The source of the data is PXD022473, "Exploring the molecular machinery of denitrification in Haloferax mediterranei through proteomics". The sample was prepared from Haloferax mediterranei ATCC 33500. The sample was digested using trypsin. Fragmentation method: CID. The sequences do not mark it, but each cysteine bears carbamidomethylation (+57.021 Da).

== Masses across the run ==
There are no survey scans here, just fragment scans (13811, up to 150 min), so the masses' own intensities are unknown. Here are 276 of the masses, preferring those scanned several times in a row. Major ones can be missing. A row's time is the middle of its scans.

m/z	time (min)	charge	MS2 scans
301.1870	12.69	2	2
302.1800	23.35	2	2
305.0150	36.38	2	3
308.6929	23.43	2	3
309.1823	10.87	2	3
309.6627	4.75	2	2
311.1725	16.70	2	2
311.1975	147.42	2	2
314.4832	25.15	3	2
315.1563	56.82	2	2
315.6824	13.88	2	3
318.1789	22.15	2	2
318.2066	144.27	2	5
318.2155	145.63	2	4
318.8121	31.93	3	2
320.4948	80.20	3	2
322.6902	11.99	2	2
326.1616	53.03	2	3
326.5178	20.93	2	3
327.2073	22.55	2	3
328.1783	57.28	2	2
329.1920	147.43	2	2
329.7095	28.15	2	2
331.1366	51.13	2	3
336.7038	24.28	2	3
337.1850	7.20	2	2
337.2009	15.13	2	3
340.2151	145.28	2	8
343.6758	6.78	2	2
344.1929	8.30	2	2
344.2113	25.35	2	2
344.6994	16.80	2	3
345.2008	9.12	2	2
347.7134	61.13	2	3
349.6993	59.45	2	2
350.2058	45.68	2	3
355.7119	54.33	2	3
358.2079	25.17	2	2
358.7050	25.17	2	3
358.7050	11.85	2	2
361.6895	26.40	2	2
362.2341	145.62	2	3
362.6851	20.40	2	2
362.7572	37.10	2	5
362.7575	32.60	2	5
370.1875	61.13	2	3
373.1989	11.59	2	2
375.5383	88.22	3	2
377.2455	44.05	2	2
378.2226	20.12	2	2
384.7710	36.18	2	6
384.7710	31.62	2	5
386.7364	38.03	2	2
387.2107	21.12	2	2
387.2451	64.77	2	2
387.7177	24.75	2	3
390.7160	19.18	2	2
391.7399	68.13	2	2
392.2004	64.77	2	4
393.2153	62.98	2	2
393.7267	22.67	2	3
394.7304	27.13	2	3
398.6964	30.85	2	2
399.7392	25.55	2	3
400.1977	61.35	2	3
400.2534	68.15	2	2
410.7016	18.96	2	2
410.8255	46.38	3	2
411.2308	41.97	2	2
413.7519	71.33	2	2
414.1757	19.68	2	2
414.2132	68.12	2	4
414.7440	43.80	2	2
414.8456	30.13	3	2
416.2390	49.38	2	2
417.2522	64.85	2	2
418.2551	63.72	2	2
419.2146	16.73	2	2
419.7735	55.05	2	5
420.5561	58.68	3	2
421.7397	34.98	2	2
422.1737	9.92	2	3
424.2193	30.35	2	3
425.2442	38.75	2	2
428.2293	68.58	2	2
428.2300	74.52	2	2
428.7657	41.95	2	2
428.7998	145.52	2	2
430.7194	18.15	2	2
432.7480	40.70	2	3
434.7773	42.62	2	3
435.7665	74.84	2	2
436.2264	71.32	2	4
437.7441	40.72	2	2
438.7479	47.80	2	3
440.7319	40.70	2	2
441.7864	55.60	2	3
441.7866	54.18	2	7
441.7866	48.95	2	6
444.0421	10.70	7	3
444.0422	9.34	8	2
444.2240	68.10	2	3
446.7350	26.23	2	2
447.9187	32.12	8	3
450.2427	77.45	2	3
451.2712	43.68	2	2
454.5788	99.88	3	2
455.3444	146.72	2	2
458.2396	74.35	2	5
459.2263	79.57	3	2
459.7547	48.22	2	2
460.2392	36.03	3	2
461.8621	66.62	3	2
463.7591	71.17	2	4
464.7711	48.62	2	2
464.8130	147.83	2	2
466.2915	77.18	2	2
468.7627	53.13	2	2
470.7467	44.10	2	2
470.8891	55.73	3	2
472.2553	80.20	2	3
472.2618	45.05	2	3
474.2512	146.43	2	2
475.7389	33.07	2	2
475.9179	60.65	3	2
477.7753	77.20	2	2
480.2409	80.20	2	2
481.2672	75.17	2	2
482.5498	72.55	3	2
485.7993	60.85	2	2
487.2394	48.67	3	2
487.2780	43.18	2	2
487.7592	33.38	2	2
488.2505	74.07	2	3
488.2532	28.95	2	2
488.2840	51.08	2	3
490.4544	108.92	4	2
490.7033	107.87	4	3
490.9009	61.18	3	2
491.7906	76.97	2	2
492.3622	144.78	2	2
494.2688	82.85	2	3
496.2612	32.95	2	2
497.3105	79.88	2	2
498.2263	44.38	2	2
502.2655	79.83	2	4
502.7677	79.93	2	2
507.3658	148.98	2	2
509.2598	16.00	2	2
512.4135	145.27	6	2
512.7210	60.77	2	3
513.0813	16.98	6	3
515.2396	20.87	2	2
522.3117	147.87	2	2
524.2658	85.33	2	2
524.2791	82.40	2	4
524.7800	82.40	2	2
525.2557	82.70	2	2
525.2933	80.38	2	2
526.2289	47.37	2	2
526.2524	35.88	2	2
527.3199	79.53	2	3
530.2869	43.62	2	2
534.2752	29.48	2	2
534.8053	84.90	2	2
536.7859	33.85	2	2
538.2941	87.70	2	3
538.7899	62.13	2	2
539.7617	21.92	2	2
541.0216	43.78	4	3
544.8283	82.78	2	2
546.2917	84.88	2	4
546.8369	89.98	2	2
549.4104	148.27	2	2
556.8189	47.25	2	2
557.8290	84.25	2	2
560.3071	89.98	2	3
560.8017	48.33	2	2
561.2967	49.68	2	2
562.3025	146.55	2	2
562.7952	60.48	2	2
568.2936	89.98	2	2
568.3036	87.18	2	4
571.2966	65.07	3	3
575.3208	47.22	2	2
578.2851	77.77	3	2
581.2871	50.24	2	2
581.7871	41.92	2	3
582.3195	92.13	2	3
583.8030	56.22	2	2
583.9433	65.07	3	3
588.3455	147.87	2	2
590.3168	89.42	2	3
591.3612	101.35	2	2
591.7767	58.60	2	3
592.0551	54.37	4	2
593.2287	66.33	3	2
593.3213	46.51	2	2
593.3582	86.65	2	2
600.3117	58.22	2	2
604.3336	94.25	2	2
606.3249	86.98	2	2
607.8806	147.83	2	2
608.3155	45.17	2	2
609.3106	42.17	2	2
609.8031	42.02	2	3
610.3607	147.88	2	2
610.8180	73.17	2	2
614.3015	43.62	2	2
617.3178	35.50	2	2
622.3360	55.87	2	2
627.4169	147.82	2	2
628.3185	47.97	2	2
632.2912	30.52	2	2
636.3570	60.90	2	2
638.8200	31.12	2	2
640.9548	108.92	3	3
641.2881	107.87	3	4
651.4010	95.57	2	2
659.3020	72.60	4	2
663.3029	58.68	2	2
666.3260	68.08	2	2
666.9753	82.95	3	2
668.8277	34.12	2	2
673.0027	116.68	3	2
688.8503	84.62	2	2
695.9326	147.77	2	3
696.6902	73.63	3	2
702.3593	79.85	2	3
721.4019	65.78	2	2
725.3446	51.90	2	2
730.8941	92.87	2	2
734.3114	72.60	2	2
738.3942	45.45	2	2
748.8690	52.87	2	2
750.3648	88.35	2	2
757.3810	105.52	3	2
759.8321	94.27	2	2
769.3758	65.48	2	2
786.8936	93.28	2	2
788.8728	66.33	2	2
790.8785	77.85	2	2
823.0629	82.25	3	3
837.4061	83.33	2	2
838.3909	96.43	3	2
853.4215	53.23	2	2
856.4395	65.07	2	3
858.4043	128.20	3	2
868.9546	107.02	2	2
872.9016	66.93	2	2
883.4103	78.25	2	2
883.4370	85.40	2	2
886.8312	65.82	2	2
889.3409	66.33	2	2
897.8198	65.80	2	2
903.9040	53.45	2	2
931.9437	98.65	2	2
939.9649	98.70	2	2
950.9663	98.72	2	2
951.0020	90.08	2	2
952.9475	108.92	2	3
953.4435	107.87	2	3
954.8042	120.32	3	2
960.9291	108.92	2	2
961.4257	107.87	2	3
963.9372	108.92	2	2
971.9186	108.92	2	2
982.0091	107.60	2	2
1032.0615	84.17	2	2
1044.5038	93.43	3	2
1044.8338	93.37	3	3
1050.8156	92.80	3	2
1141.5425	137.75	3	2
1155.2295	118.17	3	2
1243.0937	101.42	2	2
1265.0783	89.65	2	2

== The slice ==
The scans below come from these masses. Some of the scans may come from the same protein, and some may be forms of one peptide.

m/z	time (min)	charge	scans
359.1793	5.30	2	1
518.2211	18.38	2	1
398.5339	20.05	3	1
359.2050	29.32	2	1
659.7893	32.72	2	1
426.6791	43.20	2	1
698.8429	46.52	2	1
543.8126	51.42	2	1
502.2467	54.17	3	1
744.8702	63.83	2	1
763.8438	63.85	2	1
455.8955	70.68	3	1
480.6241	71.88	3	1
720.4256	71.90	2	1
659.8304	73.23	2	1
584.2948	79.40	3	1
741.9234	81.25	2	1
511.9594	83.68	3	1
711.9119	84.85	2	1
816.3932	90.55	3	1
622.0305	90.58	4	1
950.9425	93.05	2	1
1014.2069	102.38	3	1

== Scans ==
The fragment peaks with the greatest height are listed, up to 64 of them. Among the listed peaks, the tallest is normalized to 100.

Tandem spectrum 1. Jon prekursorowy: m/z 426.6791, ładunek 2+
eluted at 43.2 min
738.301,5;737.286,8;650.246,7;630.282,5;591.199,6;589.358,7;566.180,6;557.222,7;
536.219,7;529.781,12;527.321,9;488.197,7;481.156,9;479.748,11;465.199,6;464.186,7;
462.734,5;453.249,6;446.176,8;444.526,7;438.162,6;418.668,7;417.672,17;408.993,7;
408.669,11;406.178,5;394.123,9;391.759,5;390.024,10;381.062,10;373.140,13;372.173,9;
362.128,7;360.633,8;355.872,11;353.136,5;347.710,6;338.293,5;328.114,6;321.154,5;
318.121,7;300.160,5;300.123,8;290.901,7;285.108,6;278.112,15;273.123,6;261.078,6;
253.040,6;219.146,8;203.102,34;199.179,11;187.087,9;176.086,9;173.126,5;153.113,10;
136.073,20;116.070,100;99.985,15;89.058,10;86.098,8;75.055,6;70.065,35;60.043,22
Fragment annotation: 116.070 is y1 | 203.102 is y2 | 278.112 is b2 | 464.186 is b3 | 650.246 is b5 | 737.286 is b6 | 446.176 is b3-H2O | 417.672 is parent-H2O(2+) | 60.043 is imm(S) | 70.065 is imm(P) | 136.073 is imm(Y)
Putative peptide: YNWADSP (0.90)
Protein: NADH dehydrogenase (nuoB, I3R385)

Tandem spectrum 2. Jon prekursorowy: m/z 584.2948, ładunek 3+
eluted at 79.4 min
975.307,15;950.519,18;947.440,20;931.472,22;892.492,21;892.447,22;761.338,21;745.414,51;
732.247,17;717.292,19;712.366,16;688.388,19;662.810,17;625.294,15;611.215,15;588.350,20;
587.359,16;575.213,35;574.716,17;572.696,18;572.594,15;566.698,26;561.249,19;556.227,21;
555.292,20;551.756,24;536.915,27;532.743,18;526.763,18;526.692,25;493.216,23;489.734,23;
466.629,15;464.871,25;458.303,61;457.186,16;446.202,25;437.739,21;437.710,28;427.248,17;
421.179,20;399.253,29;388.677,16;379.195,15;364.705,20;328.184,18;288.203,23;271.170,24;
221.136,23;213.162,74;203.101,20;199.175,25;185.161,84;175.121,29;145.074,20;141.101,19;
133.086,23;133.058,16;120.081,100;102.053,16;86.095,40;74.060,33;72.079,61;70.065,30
Fragment annotation: 175.121 is y1 | 288.203 is y2 | 458.303 is y4 | 587.359 is y5 | 688.388 is y6 | 745.414 is y7 | 892.492 is y8 | 662.810 is y13(2+) | 712.366 is y14(2+) | 213.162 is b2 | 328.184 is b3 | 427.248 is b4 | 364.705 is y7-NH3(2+) | 437.739 is y8-H2O(2+) | 625.294 is y12-H2O(2+) | 72.079 is imm(V) | 74.060 is imm(T) | 86.095 is imm(L/I) | 102.053 is imm(E) | 120.081 is imm(F)
Putative peptide: VLDVGCGTGFGTEGLLR (0.99)
Protein: Methyltransferase domain-containing protein (menG, I3R1C4)

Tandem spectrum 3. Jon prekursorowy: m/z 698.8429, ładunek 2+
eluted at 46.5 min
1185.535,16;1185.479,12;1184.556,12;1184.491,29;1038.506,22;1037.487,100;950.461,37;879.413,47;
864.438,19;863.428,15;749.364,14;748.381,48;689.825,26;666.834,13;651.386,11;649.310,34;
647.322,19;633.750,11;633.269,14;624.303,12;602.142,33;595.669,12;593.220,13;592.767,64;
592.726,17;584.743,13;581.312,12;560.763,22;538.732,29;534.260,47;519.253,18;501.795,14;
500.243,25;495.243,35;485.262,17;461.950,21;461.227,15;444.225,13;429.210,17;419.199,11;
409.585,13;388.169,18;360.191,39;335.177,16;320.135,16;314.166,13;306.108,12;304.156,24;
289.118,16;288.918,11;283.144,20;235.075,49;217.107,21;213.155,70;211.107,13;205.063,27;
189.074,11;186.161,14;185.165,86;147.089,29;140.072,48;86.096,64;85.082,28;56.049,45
Fragment annotation: 304.156 is y2 | 534.260 is y4 | 748.381 is y6 | 879.413 is y7 | 950.461 is y8 | 1037.487 is y9 | 519.253 is y9(2+) | 592.767 is y10(2+) | 360.191 is b3 | 649.310 is b6 | 863.428 is b8 | 560.763 is y10-CH4SO(2+) | 429.210 is b4-H2O | 185.165 is a2 | 306.108 is internal-M[+15.9949]SA | 86.096 is imm(L/I)
Putative peptide: VIM[+15.9949]SAMTITEER (0.99)
Protein: ABC transporter substrate-binding protein (BM92_12990, M0IUF1)

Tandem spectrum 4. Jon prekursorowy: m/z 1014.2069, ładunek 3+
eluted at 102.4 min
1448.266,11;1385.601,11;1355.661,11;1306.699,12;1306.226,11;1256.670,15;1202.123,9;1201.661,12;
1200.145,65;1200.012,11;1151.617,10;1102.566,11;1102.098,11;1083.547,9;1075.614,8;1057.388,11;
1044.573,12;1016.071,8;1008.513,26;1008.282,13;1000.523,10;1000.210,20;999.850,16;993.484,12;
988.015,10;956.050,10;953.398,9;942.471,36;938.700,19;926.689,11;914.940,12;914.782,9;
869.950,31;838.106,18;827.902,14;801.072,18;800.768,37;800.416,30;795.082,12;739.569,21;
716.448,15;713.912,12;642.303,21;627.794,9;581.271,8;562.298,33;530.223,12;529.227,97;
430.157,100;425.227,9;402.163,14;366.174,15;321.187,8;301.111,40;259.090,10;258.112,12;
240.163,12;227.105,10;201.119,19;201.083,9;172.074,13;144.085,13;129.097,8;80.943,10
Fragment annotation: 988.015 is y18(2+) | 1044.573 is y19(2+) | 1102.098 is y20(2+) | 1151.617 is y21(2+) | 1200.145 is y22(2+) | 1256.670 is y23(2+) | 1306.226 is y24(2+) | 172.074 is b2 | 301.111 is b3 | 430.157 is b4 | 529.227 is b5 | 642.303 is b6 | 1355.661 is b25(2+) | 402.163 is a4 | 1008.513 is parent-NH3(3+) | 366.174 is internal-DIH | 562.298 is internal-PVDIH
Putative peptide: [+43.0058]-GAEEVIPVDIHVPGCPPRPEALIYGIAK (0.40)
Protein: NADH dehydrogenase (nuoB, I3R385), if the peptide is right

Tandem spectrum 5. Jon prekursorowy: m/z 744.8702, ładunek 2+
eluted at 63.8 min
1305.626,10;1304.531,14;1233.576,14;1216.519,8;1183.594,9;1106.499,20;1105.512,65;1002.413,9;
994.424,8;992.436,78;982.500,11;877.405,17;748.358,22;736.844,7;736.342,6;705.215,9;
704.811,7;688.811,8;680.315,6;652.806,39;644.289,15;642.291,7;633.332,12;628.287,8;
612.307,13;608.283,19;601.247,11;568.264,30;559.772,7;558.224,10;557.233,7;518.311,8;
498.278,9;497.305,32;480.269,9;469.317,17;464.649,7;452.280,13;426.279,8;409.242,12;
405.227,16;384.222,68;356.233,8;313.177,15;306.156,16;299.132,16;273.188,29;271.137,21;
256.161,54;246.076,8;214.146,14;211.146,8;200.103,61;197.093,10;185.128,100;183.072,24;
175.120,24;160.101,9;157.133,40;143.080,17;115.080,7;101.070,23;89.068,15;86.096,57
Fragment annotation: 175.120 is y1 | 306.156 is y2 | 405.227 is y3 | 518.311 is y4 | 633.332 is y5 | 748.358 is y6 | 877.405 is y7 | 992.436 is y8 | 1105.512 is y9 | 1233.576 is y10 | 652.806 is y11(2+) | 185.128 is b2 | 256.161 is b3 | 384.222 is b4 | 497.305 is b5 | 1183.594 is b11 | 608.283 is y10-H2O(2+) | 644.289 is y11-NH3(2+) | 157.133 is a2 | 143.080 is internal-AA | 200.103 is internal-AQ | 271.137 is internal-AAQ | 86.096 is imm(L/I) | 101.070 is imm(Q)
Putative peptide: LAAQIDEDDLVMR (0.99)
Protein: NADH dehydrogenase (nuoB, I3R385)

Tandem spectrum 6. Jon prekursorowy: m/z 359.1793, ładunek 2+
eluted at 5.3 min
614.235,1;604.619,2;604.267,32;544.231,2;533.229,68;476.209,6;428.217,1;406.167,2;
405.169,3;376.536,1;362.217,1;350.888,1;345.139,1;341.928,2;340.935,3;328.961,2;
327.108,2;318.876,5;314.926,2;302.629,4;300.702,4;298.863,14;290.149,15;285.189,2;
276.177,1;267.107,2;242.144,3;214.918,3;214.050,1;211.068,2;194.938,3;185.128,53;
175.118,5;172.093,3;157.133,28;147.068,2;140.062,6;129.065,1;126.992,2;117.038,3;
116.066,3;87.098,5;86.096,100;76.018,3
Fragment annotation: 175.118 is y1 | 290.149 is y2 | 405.169 is y3 | 476.209 is y4 | 533.229 is y5 | 604.267 is y6 | 185.128 is b2 | 428.217 is b5 | 157.133 is a2 | 129.065 is internal-AG | 86.096 is imm(L/I) | 87.098 is imm(L/I) 13C
Putative peptide: IAGADDR (0.99)
Protein: NADH dehydrogenase (nuoB, I3R385)

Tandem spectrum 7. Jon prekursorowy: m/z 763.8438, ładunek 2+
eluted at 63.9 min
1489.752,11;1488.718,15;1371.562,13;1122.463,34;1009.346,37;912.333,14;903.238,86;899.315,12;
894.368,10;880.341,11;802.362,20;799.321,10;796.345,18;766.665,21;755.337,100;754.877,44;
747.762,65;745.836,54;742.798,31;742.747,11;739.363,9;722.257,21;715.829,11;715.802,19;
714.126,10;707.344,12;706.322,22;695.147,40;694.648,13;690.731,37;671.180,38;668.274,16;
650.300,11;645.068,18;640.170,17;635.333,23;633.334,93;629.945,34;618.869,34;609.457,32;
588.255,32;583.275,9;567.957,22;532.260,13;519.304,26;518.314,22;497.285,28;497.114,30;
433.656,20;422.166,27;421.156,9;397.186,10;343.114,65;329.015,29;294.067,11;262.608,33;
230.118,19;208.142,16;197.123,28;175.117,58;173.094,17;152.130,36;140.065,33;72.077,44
Fragment annotation: -
Putative peptide: unassigned

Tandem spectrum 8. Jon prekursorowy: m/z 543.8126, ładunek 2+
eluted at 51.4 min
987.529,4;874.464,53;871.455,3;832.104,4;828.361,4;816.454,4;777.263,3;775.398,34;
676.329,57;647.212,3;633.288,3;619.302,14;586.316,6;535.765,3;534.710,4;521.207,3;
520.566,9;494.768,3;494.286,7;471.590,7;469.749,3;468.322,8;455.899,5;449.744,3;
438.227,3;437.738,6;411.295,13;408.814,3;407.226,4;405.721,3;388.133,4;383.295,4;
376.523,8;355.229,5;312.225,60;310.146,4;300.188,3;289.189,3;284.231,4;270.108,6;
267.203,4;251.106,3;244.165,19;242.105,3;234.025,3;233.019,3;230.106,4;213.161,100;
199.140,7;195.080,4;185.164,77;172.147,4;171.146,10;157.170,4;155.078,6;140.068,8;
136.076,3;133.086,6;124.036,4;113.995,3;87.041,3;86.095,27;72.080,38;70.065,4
Fragment annotation: 244.165 is y2 | 407.226 is y3 | 619.302 is y5 | 676.329 is y6 | 775.398 is y7 | 874.464 is y8 | 437.738 is y8(2+) | 494.286 is y9(2+) | 213.161 is b2 | 312.225 is b3 | 411.295 is b4 | 468.322 is b5 | 185.164 is a2 | 284.231 is a3 | 270.108 is internal-GPD | 70.065 is imm(P) | 72.080 is imm(V) | 86.095 is imm(L/I) | 136.076 is imm(Y)
Putative peptide: VLVVGPDYPK (0.99)
Protein: Methyltransferase domain-containing protein (menG, I3R1C4)

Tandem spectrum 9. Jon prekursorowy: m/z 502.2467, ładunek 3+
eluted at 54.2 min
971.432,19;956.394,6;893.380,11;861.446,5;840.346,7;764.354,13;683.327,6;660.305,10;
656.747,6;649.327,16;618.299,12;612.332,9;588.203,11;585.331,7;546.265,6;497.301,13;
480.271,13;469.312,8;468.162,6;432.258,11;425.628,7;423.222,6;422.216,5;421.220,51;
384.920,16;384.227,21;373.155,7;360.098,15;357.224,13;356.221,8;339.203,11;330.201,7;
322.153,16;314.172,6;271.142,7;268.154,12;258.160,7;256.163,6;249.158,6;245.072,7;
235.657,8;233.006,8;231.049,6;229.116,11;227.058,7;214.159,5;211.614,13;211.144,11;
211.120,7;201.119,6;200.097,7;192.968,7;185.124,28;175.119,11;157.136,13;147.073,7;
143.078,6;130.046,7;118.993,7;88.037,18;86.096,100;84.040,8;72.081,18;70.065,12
Against scan 5, the neutral mass is about 15.99 Da heavier. The peaks in common include scan 5's b2, b3, b4, b5 and y1. Shifted by that mass: that scan's y2 to 322.153, y3 to 421.220, y5 to 649.327, y6 to 764.354.
Fragment annotation: 175.119 is y1 | 322.153 is y2 | 421.220 is y3 | 649.327 is y5 | 764.354 is y6 | 185.124 is b2 | 256.163 is b3 | 384.227 is b4 | 497.301 is b5 | 612.332 is b6 | 971.432 is b9 | 357.224 is y3-CH4SO | 585.331 is y5-CH4SO | 480.271 is b5-NH3 | 157.136 is a2 | 469.312 is a5 | 229.116 is internal-ID | 72.081 is imm(V) | 86.096 is imm(L/I) | 88.037 is imm(D)
Putative peptide: LAAQIDEDDLVM[+15.9949]R (0.99)
Protein: NADH dehydrogenase (nuoB, I3R385)

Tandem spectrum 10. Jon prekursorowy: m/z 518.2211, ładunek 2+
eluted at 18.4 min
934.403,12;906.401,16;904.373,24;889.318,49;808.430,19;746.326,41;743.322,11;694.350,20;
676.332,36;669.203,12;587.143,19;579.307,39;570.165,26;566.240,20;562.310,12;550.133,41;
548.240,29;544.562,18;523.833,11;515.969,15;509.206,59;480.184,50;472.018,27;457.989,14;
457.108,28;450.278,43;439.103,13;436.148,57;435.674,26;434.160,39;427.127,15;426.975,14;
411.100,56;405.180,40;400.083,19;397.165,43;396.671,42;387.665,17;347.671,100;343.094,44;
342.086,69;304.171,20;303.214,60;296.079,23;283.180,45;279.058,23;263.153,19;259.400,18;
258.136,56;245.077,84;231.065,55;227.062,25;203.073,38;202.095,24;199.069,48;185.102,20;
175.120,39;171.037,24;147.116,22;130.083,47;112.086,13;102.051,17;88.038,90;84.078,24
Fragment annotation: 303.214 is y2 | 450.278 is y3 | 694.350 is y5 | 347.671 is y5(2+) | 227.062 is b2 | 342.086 is b3 | 457.108 is b4 | 889.318 is b7 | 130.083 is y1-NH3 | 676.332 is y5-H2O | 396.671 is y6-NH3(2+) | 906.401 is y7-H2O | 439.103 is b4-H2O | 199.069 is a2 | 509.206 is parent-H2O(2+) | 88.038 is imm(D) | 112.086 is imm(R-NH3)
Putative peptide: [-17.0265]-QDDDEFRK (0.55)
Protein: ABC transporter substrate-binding protein (BM92_12990, M0IUF1), if the peptide is right

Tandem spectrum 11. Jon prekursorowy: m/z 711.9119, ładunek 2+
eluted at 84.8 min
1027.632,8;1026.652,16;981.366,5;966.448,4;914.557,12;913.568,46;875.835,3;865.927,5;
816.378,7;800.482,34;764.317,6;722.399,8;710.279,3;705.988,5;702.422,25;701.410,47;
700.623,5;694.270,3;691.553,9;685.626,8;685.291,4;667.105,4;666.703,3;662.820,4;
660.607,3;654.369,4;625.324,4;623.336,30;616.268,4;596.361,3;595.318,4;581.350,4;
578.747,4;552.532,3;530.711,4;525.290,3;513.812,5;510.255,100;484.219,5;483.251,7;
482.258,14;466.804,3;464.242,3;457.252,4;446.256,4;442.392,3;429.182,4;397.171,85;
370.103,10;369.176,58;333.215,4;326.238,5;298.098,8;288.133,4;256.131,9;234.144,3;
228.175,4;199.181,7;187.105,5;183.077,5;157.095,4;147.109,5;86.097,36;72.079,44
Fragment annotation: 147.109 is y1 | 234.144 is y2 | 333.215 is y3 | 701.410 is y7 | 800.482 is y8 | 913.568 is y9 | 1026.652 is y10 | 183.077 is b2 | 298.098 is b3 | 397.171 is b4 | 510.255 is b5 | 623.336 is b6 | 722.399 is b7 | 369.176 is a4 | 482.258 is a5 | 72.079 is imm(V) | 86.097 is imm(L/I)
Putative peptide: [-17.0265]-QADVIIVPGTIVSK (0.99)
Protein: NADH dehydrogenase (nuoB, I3R385)

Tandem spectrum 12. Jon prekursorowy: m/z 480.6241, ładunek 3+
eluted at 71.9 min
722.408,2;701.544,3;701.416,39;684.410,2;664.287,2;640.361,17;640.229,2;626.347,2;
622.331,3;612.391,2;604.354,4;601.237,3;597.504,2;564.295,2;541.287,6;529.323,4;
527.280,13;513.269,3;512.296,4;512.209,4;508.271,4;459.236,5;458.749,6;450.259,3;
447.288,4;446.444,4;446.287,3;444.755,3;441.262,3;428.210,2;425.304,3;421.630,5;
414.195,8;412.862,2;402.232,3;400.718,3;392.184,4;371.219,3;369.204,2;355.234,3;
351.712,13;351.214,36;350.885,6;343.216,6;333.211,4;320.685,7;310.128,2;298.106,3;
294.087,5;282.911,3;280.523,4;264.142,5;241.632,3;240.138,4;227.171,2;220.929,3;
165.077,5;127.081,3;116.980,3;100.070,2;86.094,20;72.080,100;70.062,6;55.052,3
Fragment annotation: 333.211 is y3 | 446.287 is y4 | 604.354 is y6 | 701.416 is y7 | 351.214 is y7(2+) | 414.195 is b4 | 527.280 is b5 | 640.361 is b6 | 529.323 is y5-H2O | 298.106 is b3-NH3 | 722.408 is b7-NH3 | 72.080 is imm(V) | 86.094 is imm(L/I)
Putative peptide: QADVIIVPGTIVSK (0.80)
Protein: NADH dehydrogenase (nuoB, I3R385), if the peptide is right

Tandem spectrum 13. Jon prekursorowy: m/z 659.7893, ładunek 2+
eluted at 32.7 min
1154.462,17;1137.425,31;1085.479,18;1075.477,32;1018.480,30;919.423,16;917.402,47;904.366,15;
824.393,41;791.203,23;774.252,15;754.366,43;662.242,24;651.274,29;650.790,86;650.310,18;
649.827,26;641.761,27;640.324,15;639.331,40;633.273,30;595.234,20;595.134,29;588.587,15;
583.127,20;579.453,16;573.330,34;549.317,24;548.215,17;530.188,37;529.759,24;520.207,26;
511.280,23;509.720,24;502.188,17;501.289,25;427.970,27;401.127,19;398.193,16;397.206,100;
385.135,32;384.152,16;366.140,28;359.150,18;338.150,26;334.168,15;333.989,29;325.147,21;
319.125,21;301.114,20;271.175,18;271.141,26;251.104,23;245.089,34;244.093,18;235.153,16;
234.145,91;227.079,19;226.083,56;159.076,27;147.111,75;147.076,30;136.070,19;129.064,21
Fragment annotation: 147.111 is y1 | 234.145 is y2 | 397.206 is y3 | 639.331 is y5 | 754.366 is y6 | 1018.480 is y8 | 1075.477 is y9 | 244.093 is b2 | 301.114 is b3 | 226.083 is b2-H2O | 384.152 is b4-H2O | 385.135 is b4-NH3 | 662.242 is b6-H2O | 904.366 is b8-H2O | 1154.462 is b10-H2O | 650.790 is parent-H2O(2+) | 651.274 is parent-NH3(2+)
Putative peptide: ENGTYDEIYSK (0.99)
Protein: ABC transporter substrate-binding protein (BM92_12990, M0IUF1)

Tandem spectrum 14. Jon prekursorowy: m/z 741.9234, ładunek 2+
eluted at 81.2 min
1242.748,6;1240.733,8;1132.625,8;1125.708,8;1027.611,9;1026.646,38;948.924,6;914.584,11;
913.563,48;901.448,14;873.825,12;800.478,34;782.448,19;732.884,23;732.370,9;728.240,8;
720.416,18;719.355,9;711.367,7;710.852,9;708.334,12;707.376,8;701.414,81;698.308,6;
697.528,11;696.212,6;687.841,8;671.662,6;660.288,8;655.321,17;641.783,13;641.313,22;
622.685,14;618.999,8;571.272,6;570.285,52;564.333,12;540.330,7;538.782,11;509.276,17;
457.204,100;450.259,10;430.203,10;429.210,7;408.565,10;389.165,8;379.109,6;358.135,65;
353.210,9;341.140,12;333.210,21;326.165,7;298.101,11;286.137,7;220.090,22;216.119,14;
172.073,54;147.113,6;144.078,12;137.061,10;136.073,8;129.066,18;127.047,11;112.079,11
Relative to scan 11, the neutral mass is about 60.02 Da heavier. Shared peaks include scan 11's y1, y3, y7, y8, y9 and y10. Moved by the same mass: that scan's b4 to 457.204, b5 to 570.285.
Fragment annotation: 147.113 is y1 | 333.210 is y3 | 701.414 is y7 | 800.478 is y8 | 913.563 is y9 | 1026.646 is y10 | 1125.708 is y11 | 1240.733 is y12 | 172.073 is b1 | 358.135 is b3 | 457.204 is b4 | 570.285 is b5 | 782.448 is b7 | 1132.625 is b11-H2O | 144.078 is a1 | 286.137 is internal-ADV
Putative peptide: [+43.0058]-QADVIIVPGTIVSK (0.90)
Protein: NADH dehydrogenase (nuoB, I3R385)

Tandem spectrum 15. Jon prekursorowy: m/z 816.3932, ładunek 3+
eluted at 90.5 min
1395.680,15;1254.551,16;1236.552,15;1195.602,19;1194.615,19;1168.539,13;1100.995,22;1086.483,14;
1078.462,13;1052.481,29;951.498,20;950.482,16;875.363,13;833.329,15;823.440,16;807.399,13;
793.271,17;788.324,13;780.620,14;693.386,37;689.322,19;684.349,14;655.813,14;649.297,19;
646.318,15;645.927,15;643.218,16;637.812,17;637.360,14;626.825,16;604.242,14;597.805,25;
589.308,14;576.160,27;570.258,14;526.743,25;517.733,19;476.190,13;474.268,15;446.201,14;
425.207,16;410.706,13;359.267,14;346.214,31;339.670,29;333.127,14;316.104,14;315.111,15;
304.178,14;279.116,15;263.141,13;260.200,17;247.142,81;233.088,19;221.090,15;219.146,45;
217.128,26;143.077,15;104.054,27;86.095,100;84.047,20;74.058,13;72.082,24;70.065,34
Fragment annotation: 260.200 is y2 | 359.267 is y3 | 693.386 is y6 | 950.482 is y8 | 1194.615 is y10 | 597.805 is y10(2+) | 1395.680 is y13 | 1100.995 is y21(2+) | 247.142 is b2 | 346.214 is b3 | 1052.481 is b10 | 589.308 is y10-NH3(2+) | 646.318 is y12-NH3(2+) | 219.146 is a2 | 221.090 is internal-GY | 70.065 is imm(P) | 72.082 is imm(V) | 86.095 is imm(L/I) | 104.054 is imm(M)
Putative peptide: FVVGMGSCTISGGPFQEGYNVIK (0.90)
Protein: NADH dehydrogenase (nuoB, I3R385)

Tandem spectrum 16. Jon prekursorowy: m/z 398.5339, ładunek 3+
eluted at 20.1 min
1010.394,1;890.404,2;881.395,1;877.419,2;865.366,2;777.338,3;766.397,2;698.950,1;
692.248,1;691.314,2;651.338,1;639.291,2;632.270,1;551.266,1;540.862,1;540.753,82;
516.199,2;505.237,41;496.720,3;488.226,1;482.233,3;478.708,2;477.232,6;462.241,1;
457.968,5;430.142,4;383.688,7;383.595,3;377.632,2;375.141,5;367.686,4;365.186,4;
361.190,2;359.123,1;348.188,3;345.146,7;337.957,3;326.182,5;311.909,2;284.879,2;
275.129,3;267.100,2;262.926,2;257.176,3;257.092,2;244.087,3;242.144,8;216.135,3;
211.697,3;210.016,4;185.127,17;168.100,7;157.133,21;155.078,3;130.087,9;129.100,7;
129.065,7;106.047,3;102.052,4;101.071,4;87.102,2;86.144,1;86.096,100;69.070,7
Relative to scan 6, this peptide measures about 476.24 Da heavier. The peaks in common include scan 6's b2. Moved by the same mass: scan 6's y2 to 766.397 (y6 here), y3 to 881.395 (y7 here).
Fragment annotation: 348.188 is y3 | 326.182 is y5(2+) | 766.397 is y6 | 383.688 is y6(2+) | 881.395 is y7 | 505.237 is y9(2+) | 540.753 is y10(2+) | 185.127 is b2 | 129.100 is y1-H2O | 130.087 is y1-NH3 | 216.135 is y2-H2O | 496.720 is y9-NH3(2+) | 157.133 is a2 | 101.071 is internal-AG-CO | 129.065 is internal-AG | 86.096 is imm(L/I)
Putative peptide: IAGADDRFNSK (0.99)
Protein: NADH dehydrogenase (nuoB, I3R385)

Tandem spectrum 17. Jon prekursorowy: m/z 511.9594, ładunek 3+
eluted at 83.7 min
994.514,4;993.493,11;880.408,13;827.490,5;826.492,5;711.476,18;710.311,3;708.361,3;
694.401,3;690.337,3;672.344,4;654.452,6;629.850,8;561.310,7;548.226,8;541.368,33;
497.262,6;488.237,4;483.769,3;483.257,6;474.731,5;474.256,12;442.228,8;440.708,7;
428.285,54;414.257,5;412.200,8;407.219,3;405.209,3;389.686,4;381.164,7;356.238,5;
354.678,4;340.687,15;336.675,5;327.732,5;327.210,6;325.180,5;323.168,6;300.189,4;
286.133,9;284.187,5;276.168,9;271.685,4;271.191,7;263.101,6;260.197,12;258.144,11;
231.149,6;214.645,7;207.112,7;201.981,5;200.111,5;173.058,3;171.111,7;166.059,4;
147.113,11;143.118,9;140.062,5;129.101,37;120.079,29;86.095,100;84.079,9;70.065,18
Fragment annotation: 147.113 is y1 | 260.197 is y2 | 428.285 is y4 | 214.645 is y4(2+) | 541.368 is y5 | 271.191 is y5(2+) | 654.452 is y6 | 327.732 is y6(2+) | 711.476 is y7 | 356.238 is y7(2+) | 826.492 is y8 | 629.850 is y12(2+) | 276.168 is b2 | 561.310 is b5 | 708.361 is b6 | 412.200 is b7(2+) | 880.408 is b8 | 440.708 is b8(2+) | 993.493 is b9 | 497.262 is b9(2+) | 129.101 is y1-H2O | 143.118 is internal-GI-CO | 171.111 is internal-GI | 263.101 is internal-FD | 70.065 is imm(P) | 84.079 is imm(K-NH3) | 86.095 is imm(L/I) | 120.079 is imm(F)
Putative peptide: FKPTSFDGIIPALK (0.99)
Protein: ABC transporter substrate-binding protein (BM92_12990, M0IUF1)

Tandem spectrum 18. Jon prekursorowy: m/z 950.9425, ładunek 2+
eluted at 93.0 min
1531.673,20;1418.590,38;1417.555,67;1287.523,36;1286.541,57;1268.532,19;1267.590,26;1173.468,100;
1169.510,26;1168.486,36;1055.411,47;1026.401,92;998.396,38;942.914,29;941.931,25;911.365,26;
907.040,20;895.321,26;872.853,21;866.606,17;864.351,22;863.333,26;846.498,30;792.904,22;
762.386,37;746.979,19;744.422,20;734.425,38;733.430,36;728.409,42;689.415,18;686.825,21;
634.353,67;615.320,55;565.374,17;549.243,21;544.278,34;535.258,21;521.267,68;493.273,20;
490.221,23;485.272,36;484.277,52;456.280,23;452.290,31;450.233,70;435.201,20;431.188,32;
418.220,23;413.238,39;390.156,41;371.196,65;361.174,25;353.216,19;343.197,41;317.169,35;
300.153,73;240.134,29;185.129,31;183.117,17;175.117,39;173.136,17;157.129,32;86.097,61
Fragment annotation: 175.117 is y1 | 490.221 is y4 | 863.333 is y7 | 1026.401 is y8 | 1173.468 is y9 | 1286.541 is y10 | 185.129 is b2 | 300.153 is b3 | 371.196 is b4 | 484.277 is b5 | 615.320 is b6 | 728.409 is b7 | 1268.532 is y10-H2O | 343.197 is a4 | 456.280 is a5 | 941.931 is parent-H2O(2+) | 86.097 is imm(L/I)
Putative peptide: LADAIMLFYDEEEADR (0.90)
Protein: Methyltransferase domain-containing protein (menG, I3R1C4)

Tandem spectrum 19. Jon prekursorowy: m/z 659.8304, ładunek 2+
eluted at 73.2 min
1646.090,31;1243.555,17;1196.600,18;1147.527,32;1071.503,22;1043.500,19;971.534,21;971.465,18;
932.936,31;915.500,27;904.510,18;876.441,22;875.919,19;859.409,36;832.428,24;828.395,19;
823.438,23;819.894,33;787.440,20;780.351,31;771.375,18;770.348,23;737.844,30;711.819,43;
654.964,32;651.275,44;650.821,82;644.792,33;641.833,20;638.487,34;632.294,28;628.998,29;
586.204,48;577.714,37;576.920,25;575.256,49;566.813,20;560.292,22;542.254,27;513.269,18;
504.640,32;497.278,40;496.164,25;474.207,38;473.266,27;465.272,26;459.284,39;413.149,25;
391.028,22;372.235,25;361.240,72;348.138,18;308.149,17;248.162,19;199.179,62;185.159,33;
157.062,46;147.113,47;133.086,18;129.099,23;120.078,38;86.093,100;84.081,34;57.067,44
Fragment annotation: -
Putative peptide: no peptide assigned

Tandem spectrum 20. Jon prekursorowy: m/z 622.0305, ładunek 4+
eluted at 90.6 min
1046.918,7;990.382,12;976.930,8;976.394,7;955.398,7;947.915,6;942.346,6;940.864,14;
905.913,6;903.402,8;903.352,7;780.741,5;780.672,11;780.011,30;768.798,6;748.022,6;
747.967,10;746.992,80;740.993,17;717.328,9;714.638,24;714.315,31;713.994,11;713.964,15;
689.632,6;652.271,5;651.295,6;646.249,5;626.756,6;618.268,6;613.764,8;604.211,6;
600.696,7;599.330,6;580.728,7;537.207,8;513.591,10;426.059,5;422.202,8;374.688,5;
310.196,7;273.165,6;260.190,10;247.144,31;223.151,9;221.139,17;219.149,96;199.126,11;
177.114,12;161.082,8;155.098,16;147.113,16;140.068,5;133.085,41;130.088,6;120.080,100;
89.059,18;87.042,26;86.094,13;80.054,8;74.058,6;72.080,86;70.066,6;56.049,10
Fragment annotation: -
Putative peptide: unidentified

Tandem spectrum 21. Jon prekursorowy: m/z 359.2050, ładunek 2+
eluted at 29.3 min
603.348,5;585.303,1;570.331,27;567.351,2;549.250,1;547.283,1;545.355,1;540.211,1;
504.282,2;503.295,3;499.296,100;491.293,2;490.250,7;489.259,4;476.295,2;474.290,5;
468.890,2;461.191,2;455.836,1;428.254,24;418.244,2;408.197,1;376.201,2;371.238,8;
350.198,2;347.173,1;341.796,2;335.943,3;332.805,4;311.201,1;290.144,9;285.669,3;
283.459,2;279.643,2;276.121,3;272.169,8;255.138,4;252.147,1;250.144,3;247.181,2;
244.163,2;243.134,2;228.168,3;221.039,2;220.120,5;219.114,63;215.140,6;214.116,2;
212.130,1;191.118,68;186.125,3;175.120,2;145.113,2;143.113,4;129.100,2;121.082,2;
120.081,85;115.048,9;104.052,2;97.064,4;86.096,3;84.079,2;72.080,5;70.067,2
Fragment annotation: 175.120 is y1 | 272.169 is y2 | 371.238 is y3 | 428.254 is y4 | 499.296 is y5 | 570.331 is y6 | 285.669 is y6(2+) | 219.114 is b2 | 290.144 is b3 | 347.173 is b4 | 191.118 is a2 | 350.198 is parent-H2O(2+) | 70.067 is imm(P) | 72.080 is imm(V) | 120.081 is imm(F) | 121.082 is imm(F) 13C | 220.120 is b2 13C
Putative peptide: FAAGVPR (0.99)
Protein: NADH dehydrogenase (nuoB, I3R385)

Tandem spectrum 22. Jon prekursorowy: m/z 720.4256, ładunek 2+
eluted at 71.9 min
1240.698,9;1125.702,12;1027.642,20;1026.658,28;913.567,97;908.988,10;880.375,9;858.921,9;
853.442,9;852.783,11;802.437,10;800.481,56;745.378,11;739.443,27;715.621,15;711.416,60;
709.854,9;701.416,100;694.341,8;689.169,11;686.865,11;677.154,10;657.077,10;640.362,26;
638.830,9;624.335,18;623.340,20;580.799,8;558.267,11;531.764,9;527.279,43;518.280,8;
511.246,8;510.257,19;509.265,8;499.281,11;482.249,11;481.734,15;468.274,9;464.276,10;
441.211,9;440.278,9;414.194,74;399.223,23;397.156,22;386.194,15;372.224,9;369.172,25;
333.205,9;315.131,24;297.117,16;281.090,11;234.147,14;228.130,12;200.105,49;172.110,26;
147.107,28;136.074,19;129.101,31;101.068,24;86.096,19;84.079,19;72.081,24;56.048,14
Against scan 11, this peptide measures about 17.03 Da heavier. Shared peaks include that scan's y2, y7, y8, y9 and y10. Shifted by that mass: that scan's b2 to 200.105, b3 to 315.131, b4 to 414.194, b5 to 527.279, b6 to 640.362.
Fragment annotation: 234.147 is y2 | 701.416 is y7 | 800.481 is y8 | 913.567 is y9 | 1026.658 is y10 | 1125.702 is y11 | 200.105 is b2 | 315.131 is b3 | 414.194 is b4 | 527.279 is b5 | 640.362 is b6 | 739.443 is b7 | 129.101 is y1-H2O | 297.117 is b3-H2O | 509.265 is b5-H2O | 510.257 is b5-NH3 | 623.340 is b6-NH3 | 172.110 is a2 | 499.281 is a5 | 711.416 is parent-H2O(2+) | 399.223 is internal-ADVI | 72.081 is imm(V) | 84.079 is imm(K-NH3) | 86.096 is imm(L/I)
Putative peptide: QADVIIVPGTIVSK (0.99)
Protein: NADH dehydrogenase (nuoB, I3R385)

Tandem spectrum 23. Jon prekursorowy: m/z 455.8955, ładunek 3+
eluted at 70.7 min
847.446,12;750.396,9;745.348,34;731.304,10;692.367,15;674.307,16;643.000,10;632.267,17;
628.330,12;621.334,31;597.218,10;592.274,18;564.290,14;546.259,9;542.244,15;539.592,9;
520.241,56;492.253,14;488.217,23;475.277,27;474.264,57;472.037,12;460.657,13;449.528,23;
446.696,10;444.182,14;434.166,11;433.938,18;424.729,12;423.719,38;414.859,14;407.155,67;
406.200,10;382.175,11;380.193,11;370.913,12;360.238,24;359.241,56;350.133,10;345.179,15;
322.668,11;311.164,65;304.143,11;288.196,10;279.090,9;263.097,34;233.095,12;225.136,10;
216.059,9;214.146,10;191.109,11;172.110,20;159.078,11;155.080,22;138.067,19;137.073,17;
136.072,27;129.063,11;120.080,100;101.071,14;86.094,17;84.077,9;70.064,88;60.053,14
Fragment annotation: 359.241 is y3 | 474.264 is y4 | 621.334 is y5 | 692.367 is y6 | 423.719 is y8(2+) | 407.155 is b3 | 520.241 is b4 | 674.307 is b6 | 745.348 is b7 | 155.080 is internal-PG | 70.064 is imm(P) | 86.094 is imm(L/I) | 101.071 is imm(Q) | 120.080 is imm(F)
Putative peptide: YDQIPGAFDALR (0.99)
Protein: ABC transporter substrate-binding protein (BM92_12990, M0IUF1)

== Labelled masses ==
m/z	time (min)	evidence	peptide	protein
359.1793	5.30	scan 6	IAGADDR	nuoB
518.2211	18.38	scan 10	[-17.0265]-QDDDEFRK (uncertain)	ABC transporter substrate-binding protein (M0IUF1), if the peptide is right
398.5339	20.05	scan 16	IAGADDRFNSK	nuoB
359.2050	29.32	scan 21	FAAGVPR	nuoB
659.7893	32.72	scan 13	ENGTYDEIYSK	ABC transporter substrate-binding protein (M0IUF1)
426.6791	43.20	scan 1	YNWADSP	nuoB
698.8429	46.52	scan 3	VIM[+15.9949]SAMTITEER	ABC transporter substrate-binding protein (M0IUF1)
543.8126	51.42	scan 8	VLVVGPDYPK	menG
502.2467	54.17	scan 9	LAAQIDEDDLVM[+15.9949]R	nuoB
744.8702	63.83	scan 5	LAAQIDEDDLVMR	nuoB
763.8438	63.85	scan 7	not assigned	-
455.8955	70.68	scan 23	YDQIPGAFDALR	ABC transporter substrate-binding protein (M0IUF1)
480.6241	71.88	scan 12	QADVIIVPGTIVSK (uncertain)	nuoB, if the peptide is right
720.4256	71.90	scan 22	QADVIIVPGTIVSK	nuoB
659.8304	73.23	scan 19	not assigned	-
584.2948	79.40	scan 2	VLDVGCGTGFGTEGLLR	menG
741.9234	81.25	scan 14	[+43.0058]-QADVIIVPGTIVSK	nuoB
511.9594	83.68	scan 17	FKPTSFDGIIPALK	ABC transporter substrate-binding protein (M0IUF1)
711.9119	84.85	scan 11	[-17.0265]-QADVIIVPGTIVSK	nuoB
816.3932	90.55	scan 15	FVVGMGSCTISGGPFQEGYNVIK	nuoB
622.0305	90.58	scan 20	not assigned	-
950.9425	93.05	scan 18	LADAIMLFYDEEEADR	menG
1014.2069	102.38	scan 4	[+43.0058]-GAEEVIPVDIHVPGCPPRPEALIYGIAK (only a guess)	nuoB, if the peptide is right

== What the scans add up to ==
- Scans 1, 5, 6, 9, 11, 14, 15, 16, 21 and 22: 7 peptides of NADH dehydrogenase (nuoB, I3R385). These scans cover residues 24-34, 88-94, 99-112, 129-151 and 214-233 of its 233 residues. Scans 4 and 12 may belong here too.
- Scans 2, 8 and 18: 3 peptides of Methyltransferase domain-containing protein (menG, I3R1C4). These scans cover residues 49-65, 142-151 and 158-173 of its 208 residues.
- Scans 3, 13, 17 and 23: 4 peptides of ABC transporter substrate-binding protein (BM92_12990, M0IUF1). These scans cover residues 71-84, 90-101, 165-176 and 251-261 of its 265 residues. Scan 10 may belong here too.